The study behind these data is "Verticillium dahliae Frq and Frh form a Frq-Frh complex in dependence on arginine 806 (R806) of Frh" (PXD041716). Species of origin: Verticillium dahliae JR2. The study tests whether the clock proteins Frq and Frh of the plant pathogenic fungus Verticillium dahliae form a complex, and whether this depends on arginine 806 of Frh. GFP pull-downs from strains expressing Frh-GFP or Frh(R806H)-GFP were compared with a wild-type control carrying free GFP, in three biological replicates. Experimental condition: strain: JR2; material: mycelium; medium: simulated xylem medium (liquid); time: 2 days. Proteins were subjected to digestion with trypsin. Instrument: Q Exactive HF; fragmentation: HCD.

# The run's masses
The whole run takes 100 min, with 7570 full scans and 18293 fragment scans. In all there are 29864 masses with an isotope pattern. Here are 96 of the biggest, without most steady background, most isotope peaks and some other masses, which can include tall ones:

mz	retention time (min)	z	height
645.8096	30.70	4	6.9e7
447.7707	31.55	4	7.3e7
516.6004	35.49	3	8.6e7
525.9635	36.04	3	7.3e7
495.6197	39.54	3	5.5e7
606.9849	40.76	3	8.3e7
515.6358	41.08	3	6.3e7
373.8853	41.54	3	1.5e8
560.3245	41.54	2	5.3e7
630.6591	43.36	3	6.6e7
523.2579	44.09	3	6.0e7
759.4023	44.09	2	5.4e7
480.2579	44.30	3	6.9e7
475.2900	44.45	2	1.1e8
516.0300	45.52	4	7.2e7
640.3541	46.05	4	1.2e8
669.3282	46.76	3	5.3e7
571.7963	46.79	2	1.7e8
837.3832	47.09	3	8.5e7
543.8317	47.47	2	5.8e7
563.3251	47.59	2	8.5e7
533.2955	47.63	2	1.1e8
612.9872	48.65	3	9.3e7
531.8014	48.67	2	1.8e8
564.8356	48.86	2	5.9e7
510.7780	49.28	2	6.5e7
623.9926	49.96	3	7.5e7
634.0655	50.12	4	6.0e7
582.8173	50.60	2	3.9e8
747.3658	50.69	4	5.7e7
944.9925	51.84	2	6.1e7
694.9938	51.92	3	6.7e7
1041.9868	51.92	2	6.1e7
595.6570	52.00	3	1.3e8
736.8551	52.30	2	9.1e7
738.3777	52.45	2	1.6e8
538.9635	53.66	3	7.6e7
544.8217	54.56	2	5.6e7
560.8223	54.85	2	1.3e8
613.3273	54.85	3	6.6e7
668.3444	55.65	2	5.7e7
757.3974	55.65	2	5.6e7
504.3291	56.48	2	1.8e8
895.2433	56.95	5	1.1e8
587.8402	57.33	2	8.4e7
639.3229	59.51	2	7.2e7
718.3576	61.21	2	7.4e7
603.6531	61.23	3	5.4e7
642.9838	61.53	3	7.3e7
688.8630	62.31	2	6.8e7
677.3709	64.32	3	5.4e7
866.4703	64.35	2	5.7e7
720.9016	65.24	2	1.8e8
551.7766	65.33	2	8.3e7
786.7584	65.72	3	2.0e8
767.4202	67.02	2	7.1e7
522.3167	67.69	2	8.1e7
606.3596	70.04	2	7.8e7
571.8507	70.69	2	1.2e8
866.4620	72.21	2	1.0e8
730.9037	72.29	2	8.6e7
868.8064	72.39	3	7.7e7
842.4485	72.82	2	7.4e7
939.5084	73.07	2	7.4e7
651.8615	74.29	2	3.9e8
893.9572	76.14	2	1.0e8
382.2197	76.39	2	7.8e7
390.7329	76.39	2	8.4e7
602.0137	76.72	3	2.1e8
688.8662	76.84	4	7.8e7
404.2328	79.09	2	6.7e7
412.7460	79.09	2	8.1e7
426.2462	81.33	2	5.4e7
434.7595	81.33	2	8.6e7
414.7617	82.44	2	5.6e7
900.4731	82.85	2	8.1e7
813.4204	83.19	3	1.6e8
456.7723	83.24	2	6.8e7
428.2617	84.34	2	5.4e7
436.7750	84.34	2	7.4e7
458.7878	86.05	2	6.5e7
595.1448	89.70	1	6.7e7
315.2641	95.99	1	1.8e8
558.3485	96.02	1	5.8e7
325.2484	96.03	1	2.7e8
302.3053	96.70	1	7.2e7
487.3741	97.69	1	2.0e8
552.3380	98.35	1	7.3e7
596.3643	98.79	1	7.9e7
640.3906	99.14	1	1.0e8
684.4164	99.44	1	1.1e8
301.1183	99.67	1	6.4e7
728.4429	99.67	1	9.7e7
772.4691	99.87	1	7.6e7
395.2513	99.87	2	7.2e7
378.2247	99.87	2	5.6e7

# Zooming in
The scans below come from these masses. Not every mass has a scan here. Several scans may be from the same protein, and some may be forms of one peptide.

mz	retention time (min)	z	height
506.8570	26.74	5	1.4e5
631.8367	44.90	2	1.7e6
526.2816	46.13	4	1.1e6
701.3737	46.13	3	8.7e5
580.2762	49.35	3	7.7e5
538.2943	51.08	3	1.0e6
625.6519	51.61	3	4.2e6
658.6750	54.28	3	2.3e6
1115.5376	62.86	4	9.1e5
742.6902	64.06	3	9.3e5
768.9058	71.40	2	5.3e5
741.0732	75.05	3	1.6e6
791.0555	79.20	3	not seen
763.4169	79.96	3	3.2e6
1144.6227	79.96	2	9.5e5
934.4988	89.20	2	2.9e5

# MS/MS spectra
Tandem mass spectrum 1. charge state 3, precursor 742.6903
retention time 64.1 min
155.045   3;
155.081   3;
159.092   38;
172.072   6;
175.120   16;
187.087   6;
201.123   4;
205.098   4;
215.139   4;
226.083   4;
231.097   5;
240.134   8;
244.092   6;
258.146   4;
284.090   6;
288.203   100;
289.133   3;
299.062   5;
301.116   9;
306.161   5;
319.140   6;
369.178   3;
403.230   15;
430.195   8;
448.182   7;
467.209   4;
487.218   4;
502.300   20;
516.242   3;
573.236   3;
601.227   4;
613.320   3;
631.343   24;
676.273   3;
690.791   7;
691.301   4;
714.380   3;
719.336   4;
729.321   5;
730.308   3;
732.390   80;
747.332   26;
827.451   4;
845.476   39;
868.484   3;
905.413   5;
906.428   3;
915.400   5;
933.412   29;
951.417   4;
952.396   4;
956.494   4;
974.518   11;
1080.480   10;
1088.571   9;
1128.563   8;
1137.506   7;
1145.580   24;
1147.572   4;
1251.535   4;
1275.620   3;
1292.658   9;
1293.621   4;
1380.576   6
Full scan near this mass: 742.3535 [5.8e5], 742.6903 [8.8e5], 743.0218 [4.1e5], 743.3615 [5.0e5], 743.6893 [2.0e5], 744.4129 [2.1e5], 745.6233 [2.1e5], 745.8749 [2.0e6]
Ion assignments:
m/z 155.081: GP internal
m/z 159.092: imm(W)
m/z 172.072: GN internal
m/z 175.120: y1
m/z 205.098: FG internal
m/z 215.139: LT internal
m/z 226.083: NE-18 internal
m/z 231.097: TE internal
m/z 240.134: b2-18
m/z 244.092: NE internal
m/z 258.146: b2
m/z 288.203: y2
m/z 301.116: GNE internal
m/z 319.140: FGN internal
m/z 403.230: y3
m/z 430.195: b4
m/z 448.182: FGNE internal
m/z 467.209: b8^2
m/z 487.218: b5
m/z 502.300: y4
m/z 631.343: y5
m/z 690.791: b12^2
m/z 714.380: y6-18
m/z 719.336: a7
m/z 729.321: b7-18
m/z 730.308: b7-17
m/z 732.390: y6
m/z 747.332: b7
m/z 845.476: y7
m/z 905.413: a8
m/z 915.400: b8-18
m/z 933.412: b8
m/z 974.518: y8
m/z 1080.480: b9
m/z 1088.571: y9
m/z 1128.563: y10-17
m/z 1137.506: b10
m/z 1145.580: y10
m/z 1251.535: b11
m/z 1275.620: y11-17
m/z 1292.658: y11
m/z 1380.576: b12
Possible peptides:
1. KEGDGPYWFGNELTEVDIR via the M+1 peak (near certain)
From: GST C-terminal domain-containing protein (BJF96_g2439, A0A2J8DIH4)

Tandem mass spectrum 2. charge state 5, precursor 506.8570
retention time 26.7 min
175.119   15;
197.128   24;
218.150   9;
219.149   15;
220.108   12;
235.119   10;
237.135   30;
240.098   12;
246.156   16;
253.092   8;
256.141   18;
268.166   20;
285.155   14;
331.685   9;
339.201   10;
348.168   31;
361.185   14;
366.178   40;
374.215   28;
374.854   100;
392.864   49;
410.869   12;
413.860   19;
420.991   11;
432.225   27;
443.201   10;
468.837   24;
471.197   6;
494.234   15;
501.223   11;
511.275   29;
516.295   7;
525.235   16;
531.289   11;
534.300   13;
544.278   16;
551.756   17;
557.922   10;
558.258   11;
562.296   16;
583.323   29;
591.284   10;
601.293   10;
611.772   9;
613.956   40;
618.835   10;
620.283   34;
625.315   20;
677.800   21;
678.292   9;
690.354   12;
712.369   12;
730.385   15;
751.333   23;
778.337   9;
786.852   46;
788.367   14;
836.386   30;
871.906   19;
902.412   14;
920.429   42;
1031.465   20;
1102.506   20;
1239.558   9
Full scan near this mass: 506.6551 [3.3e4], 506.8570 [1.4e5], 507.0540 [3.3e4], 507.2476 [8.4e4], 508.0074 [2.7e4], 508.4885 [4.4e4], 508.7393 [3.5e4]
Ion assignments:
m/z 218.150: y2
m/z 219.149: a2
m/z 361.185: b3
m/z 432.225: b4
m/z 531.289: b5
m/z 583.323: y10^2
m/z 618.835: y11^2
m/z 902.412: b16-17^2
Possible peptides:
1. FVNAVVN[+0.9840]EYEQAPDDKKNHIAK (toss-up)
2. FVNAVVNEYEQ[+0.9840]APDDKKNHIAK (long shot)
3. FVNAVVNEYEQAPDDKKNHIAK via the M+1 peak (long shot)
From: Importin N-terminal domain-containing protein (BJF96_g10137, A0AA45AH76), if the peptide is right

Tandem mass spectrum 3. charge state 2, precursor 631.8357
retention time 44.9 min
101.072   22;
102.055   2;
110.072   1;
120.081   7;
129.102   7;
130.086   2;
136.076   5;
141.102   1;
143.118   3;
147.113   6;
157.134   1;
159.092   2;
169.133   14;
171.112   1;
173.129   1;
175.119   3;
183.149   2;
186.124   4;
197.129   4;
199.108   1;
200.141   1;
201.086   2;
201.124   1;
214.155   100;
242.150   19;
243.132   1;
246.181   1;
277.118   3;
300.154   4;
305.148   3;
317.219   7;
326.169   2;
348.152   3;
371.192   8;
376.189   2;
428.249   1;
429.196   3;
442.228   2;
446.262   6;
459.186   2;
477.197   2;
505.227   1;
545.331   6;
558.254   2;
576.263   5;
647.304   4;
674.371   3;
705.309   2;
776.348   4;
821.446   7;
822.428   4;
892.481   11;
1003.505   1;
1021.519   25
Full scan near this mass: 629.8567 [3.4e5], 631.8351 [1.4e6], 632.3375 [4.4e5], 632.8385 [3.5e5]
Ion assignments:
m/z 101.072: a1
m/z 102.055: imm(E)
m/z 120.081: imm(F)
m/z 129.102: y1-18
m/z 130.086: y1-17
m/z 143.118: AV-28 internal
m/z 147.113: y1
m/z 171.112: AV internal
m/z 201.086: EA internal
m/z 214.155: a2
m/z 242.150: b2
m/z 243.132: IE internal
m/z 246.181: y2
m/z 277.118: FE internal
m/z 300.154: VEA internal
m/z 317.219: y3
m/z 371.192: b3
m/z 376.189: FEV internal
m/z 428.249: y4-18
m/z 429.196: EVEA internal
m/z 442.228: b4
m/z 446.262: y4
m/z 477.197: EAFE internal
m/z 505.227: FEVE internal
m/z 545.331: y5
m/z 674.371: y6
m/z 821.446: y7
m/z 892.481: y8
m/z 1003.505: y9-18
m/z 1021.519: y9
Possible peptides:
1. [+57.0215]-AIEAFEVEAVK (likely)
From: ATP synthase subunit d, mitochondrial (BJF96_g8769, A0A2J8CPM4), if the peptide is right

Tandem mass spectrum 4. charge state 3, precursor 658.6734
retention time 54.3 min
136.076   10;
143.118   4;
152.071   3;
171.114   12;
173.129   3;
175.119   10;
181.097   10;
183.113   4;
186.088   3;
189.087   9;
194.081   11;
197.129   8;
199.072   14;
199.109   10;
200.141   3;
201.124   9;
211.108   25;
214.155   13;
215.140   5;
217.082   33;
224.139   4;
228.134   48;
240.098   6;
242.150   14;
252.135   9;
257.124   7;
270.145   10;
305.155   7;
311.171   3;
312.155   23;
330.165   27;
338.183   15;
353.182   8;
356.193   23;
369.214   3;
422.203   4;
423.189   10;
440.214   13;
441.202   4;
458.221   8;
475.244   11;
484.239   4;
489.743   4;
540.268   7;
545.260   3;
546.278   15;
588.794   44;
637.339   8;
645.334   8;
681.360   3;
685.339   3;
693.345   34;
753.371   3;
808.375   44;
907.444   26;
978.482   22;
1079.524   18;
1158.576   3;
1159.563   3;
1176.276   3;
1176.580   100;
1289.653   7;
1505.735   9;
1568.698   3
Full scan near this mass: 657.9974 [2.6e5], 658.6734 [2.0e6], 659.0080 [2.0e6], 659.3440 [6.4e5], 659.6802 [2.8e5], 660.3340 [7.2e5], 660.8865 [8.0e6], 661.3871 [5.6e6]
Ion assignments:
m/z 136.076: imm(Y)
m/z 143.118: AV-28 internal
m/z 171.114: AV internal
m/z 173.129: LS-28 internal
m/z 175.119: y1
m/z 181.097: PT-18 internal
m/z 183.113: LS-18 internal
m/z 189.087: SE-28 internal
m/z 199.072: SE-18 internal
m/z 199.109: PT internal
m/z 200.141: a2
m/z 201.124: LS internal
m/z 211.108: b2-17
m/z 214.155: QL-28 internal
m/z 217.082: SE internal
m/z 228.134: b2
m/z 242.150: QL internal
m/z 252.135: PTA-18 internal
m/z 257.124: QQ internal
m/z 270.145: PTA internal
m/z 312.155: LSE-18 internal
m/z 330.165: LSE internal
m/z 338.183: y2
m/z 356.193: b3
m/z 369.214: PTAV internal
m/z 458.221: QLSE internal
m/z 475.244: y3
m/z 484.239: PTAVD internal
m/z 489.743: y8^2
m/z 540.268: y9^2
m/z 546.278: y4
m/z 588.794: y10^2
m/z 645.334: y11^2
m/z 693.345: y5
m/z 753.371: y13^2
m/z 808.375: y6
m/z 907.444: y7
m/z 978.482: y8
m/z 1079.524: y9
m/z 1158.576: y10-18
m/z 1159.563: y10-17
m/z 1176.580: y10
m/z 1289.653: y11
m/z 1505.735: y13
Possible peptides:
1. VQQLSELPTAVDFAHYR (near certain)
From: ATP synthase subunit d, mitochondrial (BJF96_g8769, A0A2J8CPM4)

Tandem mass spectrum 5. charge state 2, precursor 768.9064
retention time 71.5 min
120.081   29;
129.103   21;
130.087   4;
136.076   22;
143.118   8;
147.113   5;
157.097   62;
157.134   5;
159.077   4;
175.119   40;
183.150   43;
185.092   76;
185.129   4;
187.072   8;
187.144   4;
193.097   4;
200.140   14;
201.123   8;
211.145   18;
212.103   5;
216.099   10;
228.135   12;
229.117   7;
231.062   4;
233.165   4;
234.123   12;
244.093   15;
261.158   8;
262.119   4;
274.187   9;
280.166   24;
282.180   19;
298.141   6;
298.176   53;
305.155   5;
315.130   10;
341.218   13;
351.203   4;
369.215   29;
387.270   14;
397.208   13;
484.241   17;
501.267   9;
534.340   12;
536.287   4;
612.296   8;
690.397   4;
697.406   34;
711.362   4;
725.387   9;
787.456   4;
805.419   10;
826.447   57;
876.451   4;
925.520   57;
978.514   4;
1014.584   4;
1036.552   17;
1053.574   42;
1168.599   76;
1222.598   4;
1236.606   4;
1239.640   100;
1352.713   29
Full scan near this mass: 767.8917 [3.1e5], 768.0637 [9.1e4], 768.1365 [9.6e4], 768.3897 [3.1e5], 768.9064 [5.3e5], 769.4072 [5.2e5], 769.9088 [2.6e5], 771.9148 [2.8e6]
Ion assignments:
m/z 120.081: imm(F)
m/z 136.076: imm(Y)
m/z 157.097: a2
m/z 157.134: IA-28 internal
m/z 159.077: AD-28 internal
m/z 175.119: y1
m/z 183.150: PI-28 internal
m/z 185.092: b2
m/z 185.129: IA internal
m/z 187.072: AD internal
m/z 200.140: QV-28 internal
m/z 201.123: VE-28 internal
m/z 211.145: PI internal
m/z 216.099: DQ-28 internal
m/z 228.135: QV internal
m/z 229.117: VE internal
m/z 233.165: FL-28 internal
m/z 244.093: DQ internal
m/z 261.158: FL internal
m/z 274.187: y2
m/z 280.166: b3-18
m/z 282.180: PIA internal
m/z 298.176: b3
m/z 315.130: ADQ internal
m/z 341.218: a4
m/z 351.203: b4-18
m/z 369.215: b4
m/z 387.270: y3
m/z 397.208: PIAD internal
m/z 484.241: b5
m/z 534.340: y4
m/z 612.296: b6
m/z 697.406: y5
m/z 711.362: b7
m/z 725.387: y12^2
m/z 826.447: y6
m/z 925.520: y7
m/z 1036.552: y8-17
m/z 1053.574: y8
m/z 1168.599: y9
m/z 1222.598: y10-17
m/z 1239.640: y10
m/z 1352.713: y11
Possible peptides:
1. SPIADQVEYFLVR (near certain)
From: Importin N-terminal domain-containing protein (BJF96_g10137, A0AA45AH76)

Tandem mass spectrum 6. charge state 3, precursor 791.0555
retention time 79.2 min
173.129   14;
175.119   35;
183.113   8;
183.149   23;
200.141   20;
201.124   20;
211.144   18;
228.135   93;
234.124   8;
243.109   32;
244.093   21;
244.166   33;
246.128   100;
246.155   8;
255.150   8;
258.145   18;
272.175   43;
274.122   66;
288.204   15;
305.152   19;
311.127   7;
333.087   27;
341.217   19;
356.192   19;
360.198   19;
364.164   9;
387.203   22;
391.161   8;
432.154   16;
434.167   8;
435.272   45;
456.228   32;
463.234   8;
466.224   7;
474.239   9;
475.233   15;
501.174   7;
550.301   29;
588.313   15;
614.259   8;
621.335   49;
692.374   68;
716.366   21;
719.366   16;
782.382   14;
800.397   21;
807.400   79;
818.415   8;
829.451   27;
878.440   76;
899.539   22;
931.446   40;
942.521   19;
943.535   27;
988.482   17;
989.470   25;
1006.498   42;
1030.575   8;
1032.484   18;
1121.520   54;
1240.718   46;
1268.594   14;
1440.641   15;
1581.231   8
Ion assignments:
m/z 173.129: LS-28 internal
m/z 175.119: y1
m/z 183.113: LS-18 internal
m/z 201.124: LS internal
m/z 244.093: DQ internal
m/z 246.128: a2
m/z 258.145: SLG internal
m/z 274.122: b2
m/z 288.204: y2
m/z 387.203: b3
m/z 391.161: FDQ internal
m/z 434.167: GNFD internal
m/z 435.272: y3
m/z 456.228: b4-18
m/z 474.239: b4
m/z 550.301: y4
m/z 621.335: y5
m/z 692.374: y6
m/z 800.397: b8-18
m/z 807.400: y7
m/z 818.415: b8
m/z 878.440: y8
m/z 988.482: y9-18
m/z 989.470: y9-17
m/z 1006.498: y9
m/z 1121.520: y10
m/z 1268.594: y11
Possible peptides:
1. C[+57.0215]ILSLGSSIGNFDQADAADFLR via the M+1 peak (very likely)
2. C[+57.0215]ILSLGSSIGN[+0.9840]FDQADAADFLR (long shot)
From: DUF323 domain-containing protein (VDGE_10242, A0A444S2N3)

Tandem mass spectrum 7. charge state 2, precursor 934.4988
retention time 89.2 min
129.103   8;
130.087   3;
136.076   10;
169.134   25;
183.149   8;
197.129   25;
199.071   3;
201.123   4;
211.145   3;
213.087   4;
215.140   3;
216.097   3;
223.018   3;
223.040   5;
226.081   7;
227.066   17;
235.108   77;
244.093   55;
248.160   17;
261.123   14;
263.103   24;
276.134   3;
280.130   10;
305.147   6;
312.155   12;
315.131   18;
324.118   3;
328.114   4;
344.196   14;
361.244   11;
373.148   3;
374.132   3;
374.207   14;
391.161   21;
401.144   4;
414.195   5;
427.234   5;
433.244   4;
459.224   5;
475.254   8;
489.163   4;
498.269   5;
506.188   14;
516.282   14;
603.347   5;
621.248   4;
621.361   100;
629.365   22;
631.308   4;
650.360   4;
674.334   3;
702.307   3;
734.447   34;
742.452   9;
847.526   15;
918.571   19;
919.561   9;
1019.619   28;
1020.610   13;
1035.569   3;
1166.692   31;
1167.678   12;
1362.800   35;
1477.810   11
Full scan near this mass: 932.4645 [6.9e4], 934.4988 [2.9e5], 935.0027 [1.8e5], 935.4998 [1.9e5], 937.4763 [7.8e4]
Ion assignments:
m/z 129.103: y1-18
m/z 130.087: y1-17
m/z 136.076: imm(Y)
m/z 169.134: PV-28 internal
m/z 183.149: LP-28 internal
m/z 197.129: PV internal
m/z 211.145: LP internal
m/z 213.087: DP internal
m/z 215.140: LT internal
m/z 216.097: QD-28 internal
m/z 235.108: a2
m/z 244.093: QD internal
m/z 248.160: y2
m/z 261.123: PY internal
m/z 263.103: b2
m/z 276.134: FQ internal
m/z 312.155: DPV internal
m/z 344.196: PVF internal
m/z 361.244: y3
m/z 373.148: b3-18
m/z 374.132: b3-17
m/z 374.207: LPY internal
m/z 391.161: b3
m/z 433.244: FTAI internal
m/z 459.224: DPVF internal
m/z 475.254: PYLT internal
m/z 489.163: b4-17
m/z 506.188: b4
m/z 516.282: PVFTA internal
m/z 603.347: y5-18
m/z 621.361: y5
m/z 629.365: PVFTAI internal
m/z 702.307: b6
m/z 734.447: y6
m/z 847.526: y7
m/z 918.571: y8
m/z 1019.619: y9
m/z 1166.692: y10
m/z 1362.800: y12
m/z 1477.810: y13
Possible peptides:
1. DFQDPVFTAILPYLTK (near certain)
From: Importin N-terminal domain-containing protein (BJF96_g9269, A0A2J8EFS5)

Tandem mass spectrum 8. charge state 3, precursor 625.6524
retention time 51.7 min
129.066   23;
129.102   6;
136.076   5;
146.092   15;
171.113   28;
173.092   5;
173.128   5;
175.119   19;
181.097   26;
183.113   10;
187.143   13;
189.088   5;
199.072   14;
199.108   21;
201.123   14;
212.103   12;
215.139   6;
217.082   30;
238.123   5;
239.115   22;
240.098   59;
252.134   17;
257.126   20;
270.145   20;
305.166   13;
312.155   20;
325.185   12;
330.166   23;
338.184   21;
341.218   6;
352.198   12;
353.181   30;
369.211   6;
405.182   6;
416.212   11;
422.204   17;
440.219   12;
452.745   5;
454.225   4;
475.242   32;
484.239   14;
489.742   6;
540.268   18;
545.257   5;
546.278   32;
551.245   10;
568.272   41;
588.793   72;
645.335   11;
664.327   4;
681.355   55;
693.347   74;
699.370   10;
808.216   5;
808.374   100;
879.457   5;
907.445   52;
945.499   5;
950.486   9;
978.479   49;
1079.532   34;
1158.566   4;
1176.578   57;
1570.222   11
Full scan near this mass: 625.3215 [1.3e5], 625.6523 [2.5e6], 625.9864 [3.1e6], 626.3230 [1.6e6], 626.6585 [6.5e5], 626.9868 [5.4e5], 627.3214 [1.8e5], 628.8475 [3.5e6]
Against scan 4, this peptide measures about 99.06 Da lighter. The peaks in common include scan 4's y7, y8, y8^2, y9, y9^2, y10, y10^2 and y11^2. Moved by the same mass: scan 4's b3 to 257.126 (b2 here).
Ion assignments:
m/z 136.076: imm(Y)
m/z 171.113: AV internal
m/z 173.092: TA internal
m/z 173.128: LS-28 internal
m/z 175.119: y1
m/z 181.097: PT-18 internal
m/z 183.113: LS-18 internal
m/z 189.088: SE-28 internal
m/z 199.072: SE-18 internal
m/z 199.108: PT internal
m/z 201.123: LS internal
m/z 217.082: SE internal
m/z 238.123: y3^2
m/z 239.115: b2-18
m/z 240.098: b2-17
m/z 252.134: PTA-18 internal
m/z 257.126: b2
m/z 270.145: PTA internal
m/z 312.155: LSE-18 internal
m/z 330.166: LSE internal
m/z 338.184: y2
m/z 352.198: b3-18
m/z 353.181: b3-17
m/z 369.211: PTAV internal
m/z 440.219: b4-17
m/z 454.225: y7^2
m/z 475.242: y3
m/z 484.239: PTAVD internal
m/z 489.742: y8^2
m/z 540.268: y9^2
m/z 546.278: y4
m/z 568.272: b5-18
m/z 588.793: y10^2
m/z 645.335: y11^2
m/z 681.355: b6-18
m/z 693.347: y5
m/z 699.370: b6
m/z 808.374: y6
m/z 879.457: b8-18
m/z 907.445: y7
m/z 950.486: b9-18
m/z 978.479: y8
m/z 1079.532: y9
m/z 1158.566: y10-18
m/z 1176.578: y10
Possible peptides:
1. QQLSELPTAVDFAHYR (near certain)
From: ATP synthase subunit d, mitochondrial (BJF96_g8769, A0A2J8CPM4)

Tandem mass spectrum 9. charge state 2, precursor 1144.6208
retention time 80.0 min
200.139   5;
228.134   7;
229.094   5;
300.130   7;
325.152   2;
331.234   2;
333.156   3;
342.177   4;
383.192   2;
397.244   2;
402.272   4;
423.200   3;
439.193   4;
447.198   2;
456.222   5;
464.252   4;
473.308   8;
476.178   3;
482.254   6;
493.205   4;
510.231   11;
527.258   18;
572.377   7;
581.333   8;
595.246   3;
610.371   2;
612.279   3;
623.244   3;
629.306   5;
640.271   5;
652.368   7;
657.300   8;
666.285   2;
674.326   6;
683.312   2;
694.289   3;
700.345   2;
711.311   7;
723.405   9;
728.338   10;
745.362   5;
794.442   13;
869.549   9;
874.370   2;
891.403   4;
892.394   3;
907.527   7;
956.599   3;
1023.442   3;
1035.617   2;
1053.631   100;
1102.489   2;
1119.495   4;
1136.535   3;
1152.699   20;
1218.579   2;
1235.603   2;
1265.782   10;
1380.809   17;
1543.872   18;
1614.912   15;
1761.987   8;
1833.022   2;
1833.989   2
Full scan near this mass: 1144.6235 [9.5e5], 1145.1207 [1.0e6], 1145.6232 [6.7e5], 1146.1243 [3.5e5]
Ion assignments:
m/z 200.139: a2
m/z 228.134: b2
m/z 229.094: NN internal
m/z 300.130: NNA internal
m/z 325.152: b3-17
m/z 331.234: y3
m/z 333.156: NAF internal
m/z 342.177: b3
m/z 383.192: PSPT internal
m/z 397.244: LVPS internal
m/z 402.272: y4
m/z 439.193: b4-17
m/z 447.198: NNAF internal
m/z 456.222: b4
m/z 473.308: y5
m/z 510.231: b5-17
m/z 527.258: b5
m/z 572.377: y6
m/z 581.333: PSPTVV internal
m/z 657.300: b6-17
m/z 674.326: b6
m/z 728.338: b7-17
m/z 745.362: b7
m/z 869.549: y9
m/z 891.403: b8-17
m/z 1035.617: y11-18
m/z 1053.631: y11
m/z 1136.535: b10
m/z 1152.699: y12
m/z 1218.579: b11-17
m/z 1235.603: b11
m/z 1265.782: y13
m/z 1380.809: y14
m/z 1543.872: y15
m/z 1614.912: y16
m/z 1761.987: y17
m/z 1833.022: y18
Possible peptides:
1. NLNNAFAYDLVPSPTVVAAALK (near certain)
From: Cytochrome c oxidase subunit 6, mitochondrial (BJF96_g1399, A0A2J8DD47)

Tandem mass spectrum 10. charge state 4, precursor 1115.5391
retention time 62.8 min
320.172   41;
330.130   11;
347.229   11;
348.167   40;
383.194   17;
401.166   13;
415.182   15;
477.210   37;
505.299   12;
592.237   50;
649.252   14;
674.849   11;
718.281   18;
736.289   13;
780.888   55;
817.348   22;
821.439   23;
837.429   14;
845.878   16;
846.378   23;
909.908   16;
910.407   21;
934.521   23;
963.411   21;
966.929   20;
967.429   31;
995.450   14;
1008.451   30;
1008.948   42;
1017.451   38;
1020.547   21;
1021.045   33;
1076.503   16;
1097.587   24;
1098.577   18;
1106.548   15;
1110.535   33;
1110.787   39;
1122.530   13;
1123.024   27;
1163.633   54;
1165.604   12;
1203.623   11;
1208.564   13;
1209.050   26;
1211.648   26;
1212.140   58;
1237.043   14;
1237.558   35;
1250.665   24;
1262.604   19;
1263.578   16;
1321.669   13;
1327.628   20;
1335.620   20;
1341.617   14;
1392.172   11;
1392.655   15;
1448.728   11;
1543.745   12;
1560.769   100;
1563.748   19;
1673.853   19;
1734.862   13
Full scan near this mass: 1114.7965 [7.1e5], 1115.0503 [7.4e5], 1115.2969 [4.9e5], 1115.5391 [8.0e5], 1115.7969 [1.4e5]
Ion assignments: no assignments
Possible peptides: unknown

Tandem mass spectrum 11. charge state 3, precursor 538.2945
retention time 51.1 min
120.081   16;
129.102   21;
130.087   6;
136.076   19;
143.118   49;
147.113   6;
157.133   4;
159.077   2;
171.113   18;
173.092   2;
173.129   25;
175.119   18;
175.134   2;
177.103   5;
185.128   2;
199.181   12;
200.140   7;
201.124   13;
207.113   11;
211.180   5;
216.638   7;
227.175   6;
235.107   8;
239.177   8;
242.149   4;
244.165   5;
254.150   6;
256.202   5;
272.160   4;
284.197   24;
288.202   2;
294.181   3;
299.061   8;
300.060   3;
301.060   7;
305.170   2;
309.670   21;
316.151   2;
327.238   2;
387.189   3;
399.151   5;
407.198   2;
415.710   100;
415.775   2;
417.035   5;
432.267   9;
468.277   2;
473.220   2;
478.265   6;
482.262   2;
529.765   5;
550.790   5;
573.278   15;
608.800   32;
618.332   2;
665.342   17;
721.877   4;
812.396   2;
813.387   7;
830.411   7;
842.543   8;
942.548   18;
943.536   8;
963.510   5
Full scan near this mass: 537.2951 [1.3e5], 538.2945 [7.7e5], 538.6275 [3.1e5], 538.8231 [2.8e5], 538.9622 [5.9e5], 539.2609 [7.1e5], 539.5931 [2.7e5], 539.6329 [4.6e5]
Ion assignments:
m/z 143.118: a2
m/z 157.133: LA-28 internal
m/z 159.077: AS internal
m/z 171.113: b2
m/z 173.129: SL-28 internal
m/z 175.119: y1
m/z 185.128: LA internal
m/z 199.181: LL-28 internal
m/z 201.124: SL internal
m/z 216.638: y3^2
m/z 227.175: LL internal
m/z 254.150: LAS-18 internal
m/z 256.202: a3
m/z 272.160: LAS internal
m/z 284.197: b3
m/z 309.670: y5^2
m/z 316.151: SLD internal
m/z 387.189: ASLD internal
m/z 399.151: DPDA internal
m/z 407.198: y7-17^2
m/z 415.710: y7^2
m/z 432.267: y3
m/z 473.220: y8^2
m/z 529.765: y9^2
m/z 573.278: y10^2
m/z 608.800: y11^2
m/z 618.332: y5
m/z 665.342: y12^2
m/z 721.877: y13^2
m/z 812.396: y7-18
m/z 813.387: y7-17
m/z 830.411: y7
Possible peptides:
1. GLLLASLDPDADTRR (near certain)
From: Importin N-terminal domain-containing protein (BJF96_g10137, A0AA45AH76)

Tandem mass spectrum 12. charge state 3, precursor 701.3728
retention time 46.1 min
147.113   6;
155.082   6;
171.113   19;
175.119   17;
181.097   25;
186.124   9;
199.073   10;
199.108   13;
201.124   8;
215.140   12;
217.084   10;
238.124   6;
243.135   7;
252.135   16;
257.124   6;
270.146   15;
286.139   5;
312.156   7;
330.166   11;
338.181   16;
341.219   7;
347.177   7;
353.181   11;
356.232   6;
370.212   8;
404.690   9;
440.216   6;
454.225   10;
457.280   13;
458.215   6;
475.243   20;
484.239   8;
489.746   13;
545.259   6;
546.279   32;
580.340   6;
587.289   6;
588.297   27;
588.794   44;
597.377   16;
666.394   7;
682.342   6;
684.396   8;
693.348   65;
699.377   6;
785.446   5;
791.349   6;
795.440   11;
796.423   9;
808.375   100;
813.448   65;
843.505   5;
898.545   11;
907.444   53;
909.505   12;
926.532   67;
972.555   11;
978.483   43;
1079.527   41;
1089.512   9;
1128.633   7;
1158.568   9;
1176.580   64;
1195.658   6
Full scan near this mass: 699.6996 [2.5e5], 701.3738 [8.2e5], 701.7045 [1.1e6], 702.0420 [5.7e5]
Compared with scan 4, this peptide measures about 128.10 Da heavier. Shared peaks include scan 4's y5, y6, y7, y8, y8^2, y9, y10 and y10^2. Moved by the same mass: scan 4's b2 to 356.232 (b3 here).
Ion assignments:
m/z 171.113: AV internal
m/z 175.119: y1
m/z 181.097: PT-18 internal
m/z 199.073: SE-18 internal
m/z 199.108: PT internal
m/z 201.124: LS internal
m/z 215.140: EL-28 internal
m/z 217.084: SE internal
m/z 238.124: y3^2
m/z 243.135: EL internal
m/z 252.135: PTA-18 internal
m/z 257.124: QQ internal
m/z 270.146: PTA internal
m/z 286.139: AVD internal
m/z 312.156: LSE-18 internal
m/z 330.166: LSE internal
m/z 338.181: y2
m/z 347.177: y5^2
m/z 356.232: b3
m/z 370.212: QQL internal
m/z 404.690: y6^2
m/z 454.225: y7^2
m/z 458.215: y3-17
m/z 475.243: y3
m/z 484.239: PTAVD internal
m/z 489.746: y8^2
m/z 546.279: y4
m/z 580.340: b5-17
m/z 588.794: y10^2
m/z 597.377: b5
m/z 666.394: b6-18
m/z 693.348: y5
m/z 791.349: y6-17
m/z 795.440: b7-18
m/z 796.423: b7-17
m/z 808.375: y6
m/z 813.448: b7
m/z 907.444: y7
m/z 909.505: b8-17
m/z 926.532: b8
m/z 978.483: y8
m/z 1079.527: y9
m/z 1158.568: y10-18
m/z 1176.580: y10
Possible peptides:
1. KVQQLSELPTAVDFAHYR (near certain)
From: ATP synthase subunit d, mitochondrial (BJF96_g8769, A0A2J8CPM4)

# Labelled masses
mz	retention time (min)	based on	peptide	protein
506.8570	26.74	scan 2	FVNAVVN[+0.9840]EYEQAPDDKKNHIAK (only a guess)	Importin N-terminal domain-containing protein (A0AA45AH76), if the peptide is right
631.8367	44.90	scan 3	[+57.0215]-AIEAFEVEAVK (uncertain)	ATP synthase subunit d, mitochondrial (A0A2J8CPM4), if the peptide is right
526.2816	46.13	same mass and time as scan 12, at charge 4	KVQQLSELPTAVDFAHYR	ATP synthase subunit d, mitochondrial (A0A2J8CPM4)
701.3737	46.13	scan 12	KVQQLSELPTAVDFAHYR	ATP synthase subunit d, mitochondrial (A0A2J8CPM4)
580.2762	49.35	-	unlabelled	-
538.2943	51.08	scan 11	GLLLASLDPDADTRR	Importin N-terminal domain-containing protein (A0AA45AH76)
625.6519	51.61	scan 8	QQLSELPTAVDFAHYR	ATP synthase subunit d, mitochondrial (A0A2J8CPM4)
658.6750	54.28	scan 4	VQQLSELPTAVDFAHYR	ATP synthase subunit d, mitochondrial (A0A2J8CPM4)
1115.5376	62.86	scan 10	unlabelled	-
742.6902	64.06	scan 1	KEGDGPYWFGNELTEVDIR via the M+1 peak	GST C-terminal domain-containing protein (A0A2J8DIH4)
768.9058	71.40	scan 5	SPIADQVEYFLVR	Importin N-terminal domain-containing protein (A0AA45AH76)
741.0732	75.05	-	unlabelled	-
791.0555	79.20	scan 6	C[+57.0215]ILSLGSSIGNFDQADAADFLR via the M+1 peak	DUF323 domain-containing protein (A0A444S2N3)
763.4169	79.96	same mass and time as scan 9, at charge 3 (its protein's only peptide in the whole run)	NLNNAFAYDLVPSPTVVAAALK	Cytochrome c oxidase subunit 6, mitochondrial (A0A2J8DD47) (rests on one peptide)
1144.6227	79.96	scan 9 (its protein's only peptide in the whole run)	NLNNAFAYDLVPSPTVVAAALK	Cytochrome c oxidase subunit 6, mitochondrial (A0A2J8DD47) (rests on one peptide)
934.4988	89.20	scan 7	DFQDPVFTAILPYLTK	Importin N-terminal domain-containing protein (A0A2J8EFS5)

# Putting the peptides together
- Scans 4, 8 and 12: 3 peptides of ATP synthase subunit d, mitochondrial (BJF96_g8769, A0A2J8CPM4). These scans cover residues 42-59 of its 173 residues. Scan 3 may belong here too.
- Scans 5 and 11: 2 peptides of Importin N-terminal domain-containing protein (BJF96_g10137, A0AA45AH76). These scans cover residues 8-22 and 459-471 of its 1052 residues. Scan 2 may belong here too.